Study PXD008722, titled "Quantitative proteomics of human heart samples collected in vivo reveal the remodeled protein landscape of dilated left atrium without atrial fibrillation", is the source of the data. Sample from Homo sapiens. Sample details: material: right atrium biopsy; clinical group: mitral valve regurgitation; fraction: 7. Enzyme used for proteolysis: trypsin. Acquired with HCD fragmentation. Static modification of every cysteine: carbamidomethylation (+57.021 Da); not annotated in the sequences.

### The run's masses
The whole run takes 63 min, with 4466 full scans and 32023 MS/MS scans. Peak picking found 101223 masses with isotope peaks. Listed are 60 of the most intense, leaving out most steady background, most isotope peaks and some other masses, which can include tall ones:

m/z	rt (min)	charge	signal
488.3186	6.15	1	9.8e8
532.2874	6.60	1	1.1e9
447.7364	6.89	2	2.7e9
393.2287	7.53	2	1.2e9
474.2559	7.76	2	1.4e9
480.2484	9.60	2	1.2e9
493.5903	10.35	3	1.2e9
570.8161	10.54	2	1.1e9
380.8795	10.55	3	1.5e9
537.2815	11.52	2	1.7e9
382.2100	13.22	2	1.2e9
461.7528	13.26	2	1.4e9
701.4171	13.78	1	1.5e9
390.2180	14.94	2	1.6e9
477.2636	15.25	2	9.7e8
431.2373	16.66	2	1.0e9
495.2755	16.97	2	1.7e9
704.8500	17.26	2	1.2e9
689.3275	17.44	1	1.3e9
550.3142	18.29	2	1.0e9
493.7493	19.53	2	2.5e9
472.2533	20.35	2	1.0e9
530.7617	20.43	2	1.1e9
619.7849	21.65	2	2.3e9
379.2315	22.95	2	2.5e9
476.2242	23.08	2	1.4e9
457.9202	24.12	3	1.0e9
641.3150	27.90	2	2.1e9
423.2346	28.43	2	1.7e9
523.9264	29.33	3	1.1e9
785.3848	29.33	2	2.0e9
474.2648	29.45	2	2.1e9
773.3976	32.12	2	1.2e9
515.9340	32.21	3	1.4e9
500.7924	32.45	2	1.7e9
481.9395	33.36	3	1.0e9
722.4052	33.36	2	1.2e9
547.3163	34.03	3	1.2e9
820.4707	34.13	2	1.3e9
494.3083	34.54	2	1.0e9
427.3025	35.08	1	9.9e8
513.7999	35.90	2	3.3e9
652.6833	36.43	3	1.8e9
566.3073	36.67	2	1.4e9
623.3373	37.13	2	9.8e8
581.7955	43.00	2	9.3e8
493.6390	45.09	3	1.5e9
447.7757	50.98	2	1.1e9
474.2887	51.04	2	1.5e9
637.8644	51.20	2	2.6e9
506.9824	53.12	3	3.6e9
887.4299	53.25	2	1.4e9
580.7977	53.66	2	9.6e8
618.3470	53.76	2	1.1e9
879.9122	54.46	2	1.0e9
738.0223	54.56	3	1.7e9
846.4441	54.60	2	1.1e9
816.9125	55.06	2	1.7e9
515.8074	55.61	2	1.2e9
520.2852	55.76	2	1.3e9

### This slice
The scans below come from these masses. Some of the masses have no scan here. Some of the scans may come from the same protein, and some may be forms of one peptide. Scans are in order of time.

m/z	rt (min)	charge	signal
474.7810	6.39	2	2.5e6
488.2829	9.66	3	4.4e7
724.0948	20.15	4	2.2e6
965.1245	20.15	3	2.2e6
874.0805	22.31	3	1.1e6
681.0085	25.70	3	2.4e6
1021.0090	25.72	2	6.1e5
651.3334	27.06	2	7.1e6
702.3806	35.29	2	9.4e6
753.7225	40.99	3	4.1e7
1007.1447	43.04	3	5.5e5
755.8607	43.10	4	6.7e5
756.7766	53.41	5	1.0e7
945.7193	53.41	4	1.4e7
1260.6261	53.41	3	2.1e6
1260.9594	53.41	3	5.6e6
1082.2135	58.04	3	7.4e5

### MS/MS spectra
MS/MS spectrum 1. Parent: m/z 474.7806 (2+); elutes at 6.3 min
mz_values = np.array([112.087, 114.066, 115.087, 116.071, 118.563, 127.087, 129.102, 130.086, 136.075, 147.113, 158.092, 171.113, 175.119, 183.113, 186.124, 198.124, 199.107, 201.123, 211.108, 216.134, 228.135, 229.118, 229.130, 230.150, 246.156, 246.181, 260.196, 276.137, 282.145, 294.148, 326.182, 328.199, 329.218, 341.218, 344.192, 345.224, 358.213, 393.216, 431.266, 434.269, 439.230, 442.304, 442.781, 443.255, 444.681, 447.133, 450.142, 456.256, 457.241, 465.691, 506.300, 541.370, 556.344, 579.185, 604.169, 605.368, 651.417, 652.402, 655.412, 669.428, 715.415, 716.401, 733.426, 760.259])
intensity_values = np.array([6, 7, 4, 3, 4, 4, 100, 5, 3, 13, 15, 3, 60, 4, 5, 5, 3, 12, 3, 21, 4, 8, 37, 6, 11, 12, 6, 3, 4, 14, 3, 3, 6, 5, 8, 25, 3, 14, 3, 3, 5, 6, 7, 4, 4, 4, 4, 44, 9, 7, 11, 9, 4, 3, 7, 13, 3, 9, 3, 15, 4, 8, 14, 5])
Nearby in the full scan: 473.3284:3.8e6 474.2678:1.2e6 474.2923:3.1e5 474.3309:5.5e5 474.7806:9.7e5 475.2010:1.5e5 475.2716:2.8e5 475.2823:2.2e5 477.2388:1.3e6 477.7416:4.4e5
Sequences that fit:
1) SKQVIVM[Oxidation]K (confident, 99%)
Annotation: 129.102: y1-H2O+; 216.134: b2+; 669.428: y6-CH4SO+; 733.426: y6+; 294.148: y2+; 393.216: y3+; 147.113: y1+; 605.368: y5+; 506.300: y4+; 541.370: y5-CH4SO+; 716.401: y6-NH3+; 344.192: b3+; 442.781: precursor-CH4SO++; 442.304: y4-CH4SO+; 329.218: y3-CH4SO+; 230.150: y2-CH4SO+; 198.124: b2-H2O+; 130.086: y1-NH3+; 341.218: int. QVI; 556.344: b5+; 326.182: b3-H2O+; 431.266: y7++; 199.107: b2-NH3+; 276.137: y2-H2O+; 655.412: b6+

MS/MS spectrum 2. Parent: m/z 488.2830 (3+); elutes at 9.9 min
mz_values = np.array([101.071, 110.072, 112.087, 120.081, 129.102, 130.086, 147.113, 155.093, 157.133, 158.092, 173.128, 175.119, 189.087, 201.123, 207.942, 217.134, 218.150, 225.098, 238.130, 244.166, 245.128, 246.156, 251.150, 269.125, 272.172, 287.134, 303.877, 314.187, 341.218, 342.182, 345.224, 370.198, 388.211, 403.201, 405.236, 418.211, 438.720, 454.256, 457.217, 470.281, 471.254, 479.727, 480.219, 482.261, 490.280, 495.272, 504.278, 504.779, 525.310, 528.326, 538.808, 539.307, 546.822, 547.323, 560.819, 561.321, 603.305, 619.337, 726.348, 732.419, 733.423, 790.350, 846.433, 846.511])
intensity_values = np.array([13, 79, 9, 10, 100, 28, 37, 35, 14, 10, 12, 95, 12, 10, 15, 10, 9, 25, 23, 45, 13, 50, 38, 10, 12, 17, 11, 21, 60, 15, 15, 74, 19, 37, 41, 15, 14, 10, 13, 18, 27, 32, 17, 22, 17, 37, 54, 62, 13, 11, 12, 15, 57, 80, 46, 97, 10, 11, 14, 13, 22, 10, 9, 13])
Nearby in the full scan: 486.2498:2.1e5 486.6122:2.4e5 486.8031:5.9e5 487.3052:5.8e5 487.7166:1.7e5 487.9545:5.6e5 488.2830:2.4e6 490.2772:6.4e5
Sequences that fit: unknown

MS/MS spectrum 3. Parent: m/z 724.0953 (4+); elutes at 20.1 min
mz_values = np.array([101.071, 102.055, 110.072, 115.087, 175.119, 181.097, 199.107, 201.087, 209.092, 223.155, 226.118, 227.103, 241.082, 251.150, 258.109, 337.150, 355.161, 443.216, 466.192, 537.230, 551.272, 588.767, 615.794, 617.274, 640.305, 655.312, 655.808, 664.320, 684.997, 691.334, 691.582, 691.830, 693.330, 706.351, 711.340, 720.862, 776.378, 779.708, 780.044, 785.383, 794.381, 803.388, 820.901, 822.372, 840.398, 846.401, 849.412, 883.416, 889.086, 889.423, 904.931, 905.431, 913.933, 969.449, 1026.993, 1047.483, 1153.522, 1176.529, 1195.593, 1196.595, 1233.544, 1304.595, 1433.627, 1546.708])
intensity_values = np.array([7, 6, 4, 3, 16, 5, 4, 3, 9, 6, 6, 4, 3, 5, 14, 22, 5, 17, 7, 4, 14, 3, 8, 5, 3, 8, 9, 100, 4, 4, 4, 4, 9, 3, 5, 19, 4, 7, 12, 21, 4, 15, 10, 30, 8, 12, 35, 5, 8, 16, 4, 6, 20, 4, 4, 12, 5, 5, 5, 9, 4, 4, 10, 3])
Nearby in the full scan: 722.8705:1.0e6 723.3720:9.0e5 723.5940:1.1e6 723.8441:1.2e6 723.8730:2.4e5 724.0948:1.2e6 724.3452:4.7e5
Sequences that fit:
1) EPQEAREPQEGAELPEATGTTSHRDR as its M+2 isotope (confident, 99%)
Annotation: 664.320: y12++; 849.412: y16++; 822.372: b7-H2O+; 337.150: b3-H2O+; 785.383: y14++; 913.933: y17++; 720.862: y13++; 443.216: y12+++; 889.423: y24+++ 13C; 175.119: y1+; 803.388: y22+++; 258.109: int. QE; 551.272: y10++; 846.401: y23+++; 1047.483: b9-H2O+; 780.044: y21+++ 13C; 1433.627: b13-H2O+; 820.901: y15++; 693.330: b6-H2O+; 655.808: y12-NH3++; 209.092: b2-H2O+; 655.312: y12-H2O++; 889.086: y24+++; 615.794: y11++; 779.708: y21+++; 466.192: b4-H2O+; 101.071: imm(Q); 226.118: int. PQ; 102.055: a1+; 905.431: y17-H2O++ 13C; 711.340: b6+; 355.161: b3+; 1176.529: b10-H2O+; 617.274: b11-H2O++; 537.230: b5-H2O+; 199.107: a2+; 904.931: y17-H2O++; 691.582: y25++++ 13C; 227.103: b2+; 691.830: y25++++ 13C2; 969.449: y18-NH3++; 110.072: imm(H); 691.334: y25++++; 1233.544: b11-H2O+; 1304.595: b12-H2O+; 776.378: y14-H2O++; 1546.708: b14-H2O+; 588.767: b10-H2O++; 201.087: int. EA

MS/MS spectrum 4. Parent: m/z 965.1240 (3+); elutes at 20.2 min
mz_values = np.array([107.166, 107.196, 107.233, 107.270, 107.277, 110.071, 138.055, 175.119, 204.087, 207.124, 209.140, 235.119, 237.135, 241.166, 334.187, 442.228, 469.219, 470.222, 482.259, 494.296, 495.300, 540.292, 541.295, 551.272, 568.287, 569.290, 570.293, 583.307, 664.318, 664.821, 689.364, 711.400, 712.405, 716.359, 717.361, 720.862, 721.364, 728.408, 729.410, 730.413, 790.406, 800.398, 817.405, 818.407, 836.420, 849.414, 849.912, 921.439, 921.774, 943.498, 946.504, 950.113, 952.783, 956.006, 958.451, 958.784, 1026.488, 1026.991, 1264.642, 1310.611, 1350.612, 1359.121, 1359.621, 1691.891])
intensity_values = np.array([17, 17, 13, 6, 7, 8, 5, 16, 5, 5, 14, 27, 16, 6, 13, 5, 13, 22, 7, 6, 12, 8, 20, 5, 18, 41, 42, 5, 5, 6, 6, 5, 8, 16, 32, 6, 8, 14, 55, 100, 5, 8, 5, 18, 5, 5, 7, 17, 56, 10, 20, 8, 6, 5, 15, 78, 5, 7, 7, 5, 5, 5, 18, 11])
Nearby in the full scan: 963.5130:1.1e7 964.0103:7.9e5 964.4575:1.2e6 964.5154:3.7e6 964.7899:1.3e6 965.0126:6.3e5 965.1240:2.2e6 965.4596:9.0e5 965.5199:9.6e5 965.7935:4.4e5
Sequences that fit:
1) EPQEAREPQEGAELPEATGTTSHRDR as its M+2 isotope (fairly confident, 90%)
Annotation: 958.784: precursor-NH3+++; 921.774: y25+++ 13C; 1359.621: b25++ 13C; 921.439: y25+++; 175.119: y1+; 958.451: precursor-H2O+++; 469.219: b8++; 110.071: imm(H); 721.364: y13++ 13C; 1026.991: y19++ 13C; 849.912: y16++ 13C; 720.862: y13++; 664.821: y12++ 13C; 551.272: y10++; 1359.121: b25++; 583.307: y4+; 664.318: y12++; 1310.611: y12-NH3+; 1026.488: y19++; 849.414: y16++; 1350.612: b25-NH3++

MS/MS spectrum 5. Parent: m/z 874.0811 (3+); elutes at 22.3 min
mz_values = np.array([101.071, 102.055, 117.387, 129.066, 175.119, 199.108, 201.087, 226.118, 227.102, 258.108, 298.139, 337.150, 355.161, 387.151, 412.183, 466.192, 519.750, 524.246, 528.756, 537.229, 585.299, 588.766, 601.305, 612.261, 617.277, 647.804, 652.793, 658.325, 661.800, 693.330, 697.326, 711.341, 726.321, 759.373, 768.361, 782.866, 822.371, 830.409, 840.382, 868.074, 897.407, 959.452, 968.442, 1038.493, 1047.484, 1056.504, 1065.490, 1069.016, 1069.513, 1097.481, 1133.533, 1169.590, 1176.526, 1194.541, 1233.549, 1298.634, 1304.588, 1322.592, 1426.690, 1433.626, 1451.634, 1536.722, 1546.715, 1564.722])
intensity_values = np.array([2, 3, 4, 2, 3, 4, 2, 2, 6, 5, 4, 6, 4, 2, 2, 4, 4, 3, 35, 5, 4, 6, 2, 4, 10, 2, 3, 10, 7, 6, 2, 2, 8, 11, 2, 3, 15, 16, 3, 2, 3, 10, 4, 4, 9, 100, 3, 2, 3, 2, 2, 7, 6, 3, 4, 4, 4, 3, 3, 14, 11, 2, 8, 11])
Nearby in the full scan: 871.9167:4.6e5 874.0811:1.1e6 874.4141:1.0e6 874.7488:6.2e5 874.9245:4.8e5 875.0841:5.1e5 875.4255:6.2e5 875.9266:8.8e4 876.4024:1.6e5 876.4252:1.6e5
Sequences that fit:
1) EPQEAREPQEGAELPEATGTTSHR (confident, 99%)
Annotation: 1056.504: y10+; 528.756: y10++; 830.409: y8+; 822.371: b7-H2O+; 1433.626: b13-H2O+; 759.373: y7+; 1451.634: b13+; 1564.722: b14+; 658.325: y6+; 617.277: b11-H2O++; 959.452: y9+; 1047.484: b9-H2O+; 1546.715: b14-H2O+; 726.321: b13++; 1169.590: y11+; 661.800: b12++; 1176.526: b10-H2O+; 227.102: b2+; 337.150: b3-H2O+; 588.766: b10-H2O++; 693.330: b6-H2O+; 258.108: int. QE; 537.229: b5-H2O+; 1038.493: y10-H2O+; 298.139: int. PEA; 466.192: b4-H2O+; 585.299: y11++; 199.108: a2+; 1298.634: y12+; 612.261: int. PQEGAE; 519.750: y10-H2O++; 1304.588: b12-H2O+; 1233.549: b11-H2O+; 355.161: b3+; 840.382: b7+; 1322.592: b12+; 652.793: b12-H2O++; 1426.690: y14+; 524.246: b9-H2O++; 175.119: y1+; 1069.513: y20++ 13C; 102.055: a1+; 1065.490: b9+; 782.866: b14++; 1194.541: b10+; 711.341: b6+; 387.151: int. EGAE; 129.066: int. GA; 412.183: b7-NH3++; 601.305: y5+; 868.074: precursor-H2O+++; 101.071: imm(Q); 1536.722: a14+; 1133.533: y21++; 201.087: int. EA; 226.118: int. PQ; 1069.016: y20++

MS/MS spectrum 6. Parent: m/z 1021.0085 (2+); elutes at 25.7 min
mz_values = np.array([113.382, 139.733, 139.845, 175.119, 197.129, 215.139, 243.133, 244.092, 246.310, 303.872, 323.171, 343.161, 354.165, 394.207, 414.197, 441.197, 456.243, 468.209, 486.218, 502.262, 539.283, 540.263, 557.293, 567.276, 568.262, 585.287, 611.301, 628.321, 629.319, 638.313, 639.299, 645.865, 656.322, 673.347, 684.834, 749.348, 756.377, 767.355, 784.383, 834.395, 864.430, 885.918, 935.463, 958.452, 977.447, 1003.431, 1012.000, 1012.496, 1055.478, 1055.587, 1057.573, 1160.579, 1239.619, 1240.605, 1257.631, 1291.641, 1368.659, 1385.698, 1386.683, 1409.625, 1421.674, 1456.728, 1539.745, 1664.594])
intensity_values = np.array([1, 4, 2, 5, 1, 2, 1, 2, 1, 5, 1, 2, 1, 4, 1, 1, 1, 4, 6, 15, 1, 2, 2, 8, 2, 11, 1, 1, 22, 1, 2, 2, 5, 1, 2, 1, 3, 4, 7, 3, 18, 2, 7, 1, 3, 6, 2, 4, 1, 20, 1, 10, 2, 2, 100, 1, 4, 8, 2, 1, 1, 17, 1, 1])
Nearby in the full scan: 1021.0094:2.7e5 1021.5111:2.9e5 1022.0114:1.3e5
Sequences that fit:
1) ELENVAQPPQAPHQPTER (confident, 99%)
Annotation: 1257.631: y11+; 629.319: y11++; 864.430: y7+; 1456.728: y13+; 502.262: y4+; 585.287: b5+; 1160.579: y10+; 567.276: b5-H2O+; 1385.698: y12+; 784.383: b7+; 935.463: y8+; 486.218: b4+; 175.119: y1+; 656.322: b6+; 1368.659: y12-NH3+; 468.209: b4-H2O+; 1012.496: precursor-NH3++; 394.207: int. AQPP; 767.355: b7-NH3+; 215.139: a2+; 244.092: int. EN; 568.262: b5-NH3+; 1239.619: y11-H2O+; 1240.605: y11-NH3+; 557.293: a5+; 343.161: int. ENV; 1012.000: precursor-H2O++; 684.834: y12-NH3++; 639.299: b6-NH3+; 354.165: b3-H2O+; 456.243: int. LENV; 628.321: int. PPQAPH; 1539.745: b14+; 323.171: int. QPP; 243.133: b2+; 638.313: b6-H2O+; 414.197: int. ENVA

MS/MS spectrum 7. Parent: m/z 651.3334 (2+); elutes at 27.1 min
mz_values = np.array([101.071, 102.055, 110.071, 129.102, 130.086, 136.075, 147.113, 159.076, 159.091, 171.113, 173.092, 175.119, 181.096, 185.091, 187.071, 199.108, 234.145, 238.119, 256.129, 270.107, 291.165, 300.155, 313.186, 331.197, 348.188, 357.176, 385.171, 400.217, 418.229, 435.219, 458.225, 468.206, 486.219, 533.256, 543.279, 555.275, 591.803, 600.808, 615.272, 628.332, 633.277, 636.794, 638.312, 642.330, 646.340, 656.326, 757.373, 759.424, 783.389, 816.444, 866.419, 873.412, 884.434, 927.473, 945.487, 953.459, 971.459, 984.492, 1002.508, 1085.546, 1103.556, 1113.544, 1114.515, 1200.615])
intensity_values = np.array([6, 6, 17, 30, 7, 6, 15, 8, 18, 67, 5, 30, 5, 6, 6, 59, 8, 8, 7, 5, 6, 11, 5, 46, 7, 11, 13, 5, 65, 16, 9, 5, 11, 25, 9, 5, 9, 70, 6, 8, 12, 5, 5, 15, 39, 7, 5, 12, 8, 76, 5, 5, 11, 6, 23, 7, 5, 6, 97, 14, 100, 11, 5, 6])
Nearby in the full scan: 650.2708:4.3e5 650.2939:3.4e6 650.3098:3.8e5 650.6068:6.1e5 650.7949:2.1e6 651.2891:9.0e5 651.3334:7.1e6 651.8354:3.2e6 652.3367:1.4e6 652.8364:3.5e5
Sequences that fit:
1) TPTGEGLLDSPSK (confident, 99%)
Annotation: 1103.556: y11+; 1002.508: y10+; 816.444: y8+; 600.808: y12++; 171.113: a2+; 418.229: y4+; 199.108: b2+; 331.197: y3+; 646.340: y6+; 129.102: y1-H2O+; 533.256: y5+; 945.487: y9+; 147.113: y1+; 642.330: precursor-H2O++; 1085.546: y11-H2O+; 385.171: int. PTGE; 759.424: y7+; 300.155: b3+; 486.219: b5+; 884.434: b9+; 357.176: b4+; 458.225: a5+; 543.279: y11-H2O++; 591.803: y12-H2O++; 234.145: y2+; 159.076: int. TG; 238.119: int. PTG-H2O; 628.332: y6-H2O+; 256.129: int. PTG; 953.459: b10-H2O+; 130.086: y1-NH3+; 656.326: b7+; 1200.615: y12+; 185.091: int. SP; 187.071: int. GE; 102.055: imm(E); 984.492: y10-H2O+; 927.473: y9-H2O+; 181.096: b2-H2O+; 971.459: b10+; 400.217: y4-H2O+; 313.186: y3-H2O+; 468.206: b5-H2O+; 866.419: b9-H2O+; 555.275: int. PTGEGL; 638.312: b7-H2O+

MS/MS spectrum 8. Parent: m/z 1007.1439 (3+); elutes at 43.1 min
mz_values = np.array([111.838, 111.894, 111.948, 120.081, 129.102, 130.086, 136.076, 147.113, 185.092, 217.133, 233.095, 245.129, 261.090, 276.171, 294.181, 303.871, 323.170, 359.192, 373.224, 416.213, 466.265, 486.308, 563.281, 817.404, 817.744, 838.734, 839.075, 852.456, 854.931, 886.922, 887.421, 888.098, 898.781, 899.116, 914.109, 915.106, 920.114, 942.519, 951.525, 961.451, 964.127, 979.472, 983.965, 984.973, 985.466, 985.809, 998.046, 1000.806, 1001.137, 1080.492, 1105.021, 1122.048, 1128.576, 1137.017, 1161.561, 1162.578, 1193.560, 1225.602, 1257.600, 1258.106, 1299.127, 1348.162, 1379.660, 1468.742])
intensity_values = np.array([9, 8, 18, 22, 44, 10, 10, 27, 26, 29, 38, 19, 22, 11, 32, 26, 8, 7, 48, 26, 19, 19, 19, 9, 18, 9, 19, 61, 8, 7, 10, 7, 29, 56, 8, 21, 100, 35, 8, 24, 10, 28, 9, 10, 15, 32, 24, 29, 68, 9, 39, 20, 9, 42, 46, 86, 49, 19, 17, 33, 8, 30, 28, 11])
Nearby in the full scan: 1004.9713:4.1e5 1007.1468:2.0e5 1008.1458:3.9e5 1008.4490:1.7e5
Sequences that fit:
1) EMPFKINQEEQRPVQMM[Oxidation]YQEATFK as its M+1 isotope (tentative, 50%)
2) EMPFKINQEEQRPVQM[Oxidation]MYQEATFK as its M+1 isotope (tentative, 40%)
Annotation, assuming the first: 920.114: y22+++; 1001.137: precursor-NH3+++; 1193.560: y19++; 373.224: int. PFK; 1161.561: y19-CH4SO++; 129.102: y1-H2O+; 1137.017: y18++; 1105.021: y18-CH4SO++; 233.095: a2+; 1258.106: y20++ 13C; 294.181: y2+; 1000.806: precursor-H2O+++; 1379.660: y22++; 147.113: y1+; 120.081: imm(F); 261.090: b2+; 1225.602: y20-CH4SO++; 466.265: y4+; 486.308: int. PFKI; 1257.600: y20++; 985.466: b16-NH3++ 13C; 276.171: y2-H2O+; 136.076: imm(Y); 887.421: y14++ 13C; 130.086: y1-NH3+; 984.973: b16-NH3++; 854.931: b14-H2O++; 886.922: y14++

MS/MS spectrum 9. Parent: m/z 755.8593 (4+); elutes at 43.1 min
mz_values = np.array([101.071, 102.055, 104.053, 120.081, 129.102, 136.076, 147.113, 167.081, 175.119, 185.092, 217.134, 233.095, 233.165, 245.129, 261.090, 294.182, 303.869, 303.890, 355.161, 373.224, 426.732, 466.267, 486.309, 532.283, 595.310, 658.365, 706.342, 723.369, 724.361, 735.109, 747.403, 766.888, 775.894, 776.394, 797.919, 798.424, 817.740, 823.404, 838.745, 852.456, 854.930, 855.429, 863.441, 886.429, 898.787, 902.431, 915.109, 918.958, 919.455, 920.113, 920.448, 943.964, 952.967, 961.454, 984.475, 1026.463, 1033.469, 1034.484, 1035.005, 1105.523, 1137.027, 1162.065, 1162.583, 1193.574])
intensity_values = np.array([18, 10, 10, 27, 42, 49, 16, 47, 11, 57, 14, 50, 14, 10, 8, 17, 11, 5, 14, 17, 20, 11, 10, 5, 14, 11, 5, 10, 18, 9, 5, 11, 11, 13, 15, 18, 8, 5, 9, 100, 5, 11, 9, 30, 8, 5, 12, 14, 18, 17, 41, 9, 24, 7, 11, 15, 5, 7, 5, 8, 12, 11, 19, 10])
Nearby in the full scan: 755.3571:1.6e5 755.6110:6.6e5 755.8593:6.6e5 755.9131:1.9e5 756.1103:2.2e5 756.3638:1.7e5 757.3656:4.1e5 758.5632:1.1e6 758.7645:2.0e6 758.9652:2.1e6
Sequences that fit:
1) EMPFKINQEEQRPVQMM[Oxidation]YQEATFK as its M+2 isotope (leaning, 80%)
2) EMPFKINQEEQRPVQM[Oxidation]MYQEATFK as its M+2 isotope (doubtful, 5%)
3) another sequence or form (doubtful, 15%)
Annotation, assuming the first: 233.095: a2+; 136.076: imm(Y); 129.102: y1-H2O+; 920.448: y22+++ 13C; 886.429: y7+; 120.081: imm(F); 919.455: b15-NH3++; 101.071: imm(Q); 920.113: y22+++; 373.224: int. PFK; 294.182: y2+; 147.113: y1+; 918.958: b15-H2O++; 595.310: y5+; 1137.027: y18++; 984.475: b16-H2O++; 855.429: b14-NH3++; 466.267: y4+; 486.309: int. PFKI; 1193.574: y19++; 102.055: a1+; 104.053: imm(M); 723.369: y6+; 838.745: y20+++; 261.090: b2+; 1033.469: y8+; 854.930: b14-H2O++; 706.342: y6-NH3+

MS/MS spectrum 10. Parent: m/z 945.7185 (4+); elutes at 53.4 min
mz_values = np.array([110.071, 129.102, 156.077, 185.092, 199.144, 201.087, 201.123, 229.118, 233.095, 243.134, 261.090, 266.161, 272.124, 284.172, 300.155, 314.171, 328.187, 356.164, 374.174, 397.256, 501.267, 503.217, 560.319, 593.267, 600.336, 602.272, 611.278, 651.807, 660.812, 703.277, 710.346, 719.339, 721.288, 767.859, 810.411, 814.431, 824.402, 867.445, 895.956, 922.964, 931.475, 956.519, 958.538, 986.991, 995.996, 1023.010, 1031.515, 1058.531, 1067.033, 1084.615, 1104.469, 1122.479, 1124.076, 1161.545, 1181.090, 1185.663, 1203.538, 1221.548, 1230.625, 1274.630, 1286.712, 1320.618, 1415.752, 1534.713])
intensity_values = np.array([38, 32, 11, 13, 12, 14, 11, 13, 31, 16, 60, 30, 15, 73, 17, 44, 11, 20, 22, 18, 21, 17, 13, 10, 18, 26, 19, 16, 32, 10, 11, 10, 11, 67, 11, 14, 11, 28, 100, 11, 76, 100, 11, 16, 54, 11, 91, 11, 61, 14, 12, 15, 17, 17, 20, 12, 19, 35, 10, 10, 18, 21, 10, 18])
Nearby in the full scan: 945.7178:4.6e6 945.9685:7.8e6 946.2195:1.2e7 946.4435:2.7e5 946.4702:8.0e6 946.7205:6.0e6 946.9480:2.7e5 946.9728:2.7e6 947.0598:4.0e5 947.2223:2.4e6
Sequences that fit:
1) EMIESMKEGSVVVDLAAEAGGNFETTKPGELYIHK (confident, 99%)
Annotation: 895.956: y16++; 956.519: y8+; 1031.515: y19++; 931.475: y17++; 284.172: y2+; 767.859: b14++; 1067.033: y20++; 261.090: b2+; 995.996: y18++; 314.171: int. VVD; 110.071: imm(H); 1221.548: b11+; 660.812: b12++; 129.102: y1-H2O+; 233.095: a2+; 266.161: y2-H2O+; 867.445: y15++; 602.272: b11-H2O++; 374.174: b3+; 1320.618: b12+; 1181.090: y22++; 356.164: b3-H2O+; 611.278: b11++; 1203.538: b11-H2O+; 1286.712: y11+; 1534.713: b14+; 397.256: y3+; 503.217: b4+; 300.155: int. DLA; 986.991: y18-H2O++; 651.807: b12-H2O++; 243.134: int. IE; 272.124: int. AAE; 1122.479: b10+; 1084.615: y9+; 201.087: int. AE; 229.118: int. DL; 560.319: y4+; 1185.663: y10+; 1104.469: b10-H2O+; 199.144: int. VV; 721.288: b6+; 1023.010: y19-NH3++; 824.402: b15++; 922.964: y17-NH3++; 201.123: int. DL-CO; 710.346: b13++; 328.187: int. VDL; 1415.752: y12+; 703.277: b6-H2O+; 1230.625: y23++

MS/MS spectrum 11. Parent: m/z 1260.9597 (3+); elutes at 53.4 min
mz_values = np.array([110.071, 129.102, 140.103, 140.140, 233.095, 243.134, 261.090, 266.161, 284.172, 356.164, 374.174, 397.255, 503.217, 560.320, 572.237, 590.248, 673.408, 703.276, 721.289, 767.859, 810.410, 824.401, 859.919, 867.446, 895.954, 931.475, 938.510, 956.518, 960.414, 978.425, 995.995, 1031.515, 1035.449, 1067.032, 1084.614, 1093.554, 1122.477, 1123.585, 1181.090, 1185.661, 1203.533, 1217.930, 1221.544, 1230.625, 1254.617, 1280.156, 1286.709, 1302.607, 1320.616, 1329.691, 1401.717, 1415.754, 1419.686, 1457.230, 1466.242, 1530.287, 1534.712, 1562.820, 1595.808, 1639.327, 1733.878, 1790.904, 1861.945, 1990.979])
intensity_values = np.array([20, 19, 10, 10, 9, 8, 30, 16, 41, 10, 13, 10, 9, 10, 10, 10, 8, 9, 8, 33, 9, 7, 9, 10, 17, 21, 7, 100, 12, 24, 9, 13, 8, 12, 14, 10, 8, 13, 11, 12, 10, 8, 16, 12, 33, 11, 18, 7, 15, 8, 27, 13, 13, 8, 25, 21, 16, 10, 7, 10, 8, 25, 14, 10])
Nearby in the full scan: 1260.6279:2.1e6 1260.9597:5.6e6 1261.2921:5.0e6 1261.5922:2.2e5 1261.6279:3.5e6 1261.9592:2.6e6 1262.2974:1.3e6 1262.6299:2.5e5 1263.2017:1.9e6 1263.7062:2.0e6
Sequences that fit:
1) EMIESMKEGSVVVDLAAEAGGNFETTKPGELYIHK as its M+1 isotope (confident, 99%)
Annotation: 956.518: y8+; 284.172: y2+; 767.859: b14++; 1254.617: precursor-H2O+++; 261.090: b2+; 1401.717: y27++; 1466.242: y28++; 1790.904: y16+; 978.425: b8+; 1530.287: y29++; 931.475: y17++; 110.071: imm(H); 129.102: y1-H2O+; 1286.709: y11+; 895.954: y16++; 1221.544: b11+; 1534.712: b14+; 266.161: y2-H2O+; 1320.616: b12+; 1084.614: y9+; 1861.945: y17+; 374.174: b3+; 1419.686: b13+; 1123.585: y21++; 1415.754: y12+; 1031.515: y19++; 1185.661: y10+; 1230.625: y23++; 1067.032: y20++; 960.414: b8-H2O+; 1280.156: y24++; 1181.090: y22++; 1990.979: y18+; 397.255: y3+; 1203.533: b11-H2O+; 572.237: b5-H2O+; 560.320: y4+; 867.446: y15++; 356.164: b3-H2O+; 590.248: b5+; 1562.820: y13+; 1639.327: y31++; 233.095: a2+; 703.276: b6-H2O+; 859.919: b16++; 503.217: b4+; 995.995: y18++; 673.408: y5+; 721.289: b6+; 1035.449: b9+; 1457.230: y28-H2O++; 1733.878: y15+; 243.134: int. IE; 1329.691: y25++; 1122.477: b10+; 1595.808: y30++; 938.510: y8-H2O+; 1302.607: b12-H2O+; 824.401: b15++

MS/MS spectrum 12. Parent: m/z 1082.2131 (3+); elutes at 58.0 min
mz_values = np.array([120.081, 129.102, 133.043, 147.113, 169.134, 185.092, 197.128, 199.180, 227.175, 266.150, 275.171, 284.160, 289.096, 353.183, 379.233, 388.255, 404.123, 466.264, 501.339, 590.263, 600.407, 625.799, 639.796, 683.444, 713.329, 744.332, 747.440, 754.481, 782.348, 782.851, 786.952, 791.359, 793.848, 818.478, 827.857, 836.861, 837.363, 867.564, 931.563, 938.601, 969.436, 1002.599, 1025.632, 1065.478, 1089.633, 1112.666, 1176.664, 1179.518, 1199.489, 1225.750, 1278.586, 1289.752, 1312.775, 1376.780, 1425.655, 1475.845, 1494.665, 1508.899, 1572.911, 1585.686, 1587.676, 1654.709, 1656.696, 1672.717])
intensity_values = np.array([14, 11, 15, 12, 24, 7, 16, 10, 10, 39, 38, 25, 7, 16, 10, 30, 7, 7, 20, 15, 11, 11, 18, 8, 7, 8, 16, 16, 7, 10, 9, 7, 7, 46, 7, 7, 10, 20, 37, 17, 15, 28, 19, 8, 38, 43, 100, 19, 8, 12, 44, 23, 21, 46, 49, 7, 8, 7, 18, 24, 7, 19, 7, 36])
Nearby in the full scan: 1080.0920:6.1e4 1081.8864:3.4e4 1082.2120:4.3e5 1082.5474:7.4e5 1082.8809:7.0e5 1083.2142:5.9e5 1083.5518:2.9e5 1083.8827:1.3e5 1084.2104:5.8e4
Sequences that fit:
1) ILCQDNPSHNVFCSPVSISSALAM[Oxidation]VLLGAK (confident, 99%)
Annotation: 1176.664: y12+; 1425.655: b12+; 818.478: y8+; 1376.780: y14+; 1278.586: b11+; 1112.666: y12-CH4SO+; 266.150: int. SPV-H2O; 1089.633: y11+; 275.171: y3+; 931.563: y9+; 1672.717: b14+; 388.255: y4+; 1002.599: y10+; 284.160: int. SPV; 169.134: int. PV-CO; 1585.686: b13+; 1289.752: y13+; 1312.775: y14-CH4SO+; 501.339: y5+; 867.564: y9-CH4SO+; 1025.632: y11-CH4SO+; 1179.518: b10+; 1654.709: b14-H2O+; 1572.911: y16+; 639.796: b11++; 938.601: y10-CH4SO+; 747.440: y7+; 197.128: int. PV; 754.481: y8-CH4SO+; 590.263: b10++; 133.043: imm(C(cam)); 969.436: b17-H2O++; 120.081: imm(F); 147.113: y1+; 1225.750: y13-CH4SO+; 600.407: y6+; 129.102: y1-H2O+; 837.363: b14++ 13C; 227.175: b2+; 199.180: a2+; 786.952: y16++; 744.332: b6+; 683.444: y7-CH4SO+; 1065.478: b9+; 1475.845: y15+; 827.857: b14-H2O++; 404.123: int. CQD; 185.092: int. PS; 836.861: b14++; 289.096: int. CQ; 713.329: b12++; 1508.899: y16-CH4SO+

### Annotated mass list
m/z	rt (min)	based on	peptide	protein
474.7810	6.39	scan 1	SKQVIVM[Oxidation]K	NNT
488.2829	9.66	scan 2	unknown	-
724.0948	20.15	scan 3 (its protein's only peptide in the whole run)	EPQEAREPQEGAELPEATGTTSHRDR as its M+2 isotope	SRL (rests on one peptide)
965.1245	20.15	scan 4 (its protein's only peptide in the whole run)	EPQEAREPQEGAELPEATGTTSHRDR as its M+2 isotope	SRL (rests on one peptide)
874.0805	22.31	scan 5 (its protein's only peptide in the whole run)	EPQEAREPQEGAELPEATGTTSHR	SRL (rests on one peptide)
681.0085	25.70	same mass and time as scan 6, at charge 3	ELENVAQPPQAPHQPTER	SVIL
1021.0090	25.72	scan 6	ELENVAQPPQAPHQPTER	SVIL
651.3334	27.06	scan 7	TPTGEGLLDSPSK	SVIL
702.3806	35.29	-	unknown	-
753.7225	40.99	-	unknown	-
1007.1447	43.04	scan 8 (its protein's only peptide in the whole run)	EMPFKINQEEQRPVQMM[Oxidation]YQEATFK as its M+1 isotope (site uncertain)	SERPINB9 (rests on one peptide)
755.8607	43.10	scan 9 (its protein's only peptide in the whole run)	EMPFKINQEEQRPVQMM[Oxidation]YQEATFK as its M+2 isotope (site uncertain)	SERPINB9 (rests on one peptide)
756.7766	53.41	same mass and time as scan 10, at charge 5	EMIESMKEGSVVVDLAAEAGGNFETTKPGELYIHK	NNT
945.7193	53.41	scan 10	EMIESMKEGSVVVDLAAEAGGNFETTKPGELYIHK	NNT
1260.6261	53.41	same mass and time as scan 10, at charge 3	EMIESMKEGSVVVDLAAEAGGNFETTKPGELYIHK	NNT
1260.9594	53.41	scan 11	EMIESMKEGSVVVDLAAEAGGNFETTKPGELYIHK as its M+1 isotope	NNT
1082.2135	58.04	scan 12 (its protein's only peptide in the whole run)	ILCQDNPSHNVFCSPVSISSALAM[Oxidation]VLLGAK	SERPINB9 (rests on one peptide)

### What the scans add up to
- Scans 1, 10 and 11: 2 peptides of NAD(P) transhydrogenase, mitochondrial (NNT, Q13423). These scans cover residues 332-366 and 1035-1042 of its 1086 residues.
- Scans 3, 4 and 5: 2 peptides of Isoform 2 of Sarcalumenin (SRL, Q86TD4-1). These scans cover residues 413-438 of its 932 residues.
- Scans 6 and 7: 2 peptides of Supervillin (SVIL, O95425). These scans cover residues 492-509 and 1111-1123 of its 2214 residues.
- Scans 8, 9 and 12: 2 peptides of Serpin B9 (SERPINB9, P50453). These scans cover residues 18-47 and 182-205 of its 376 residues.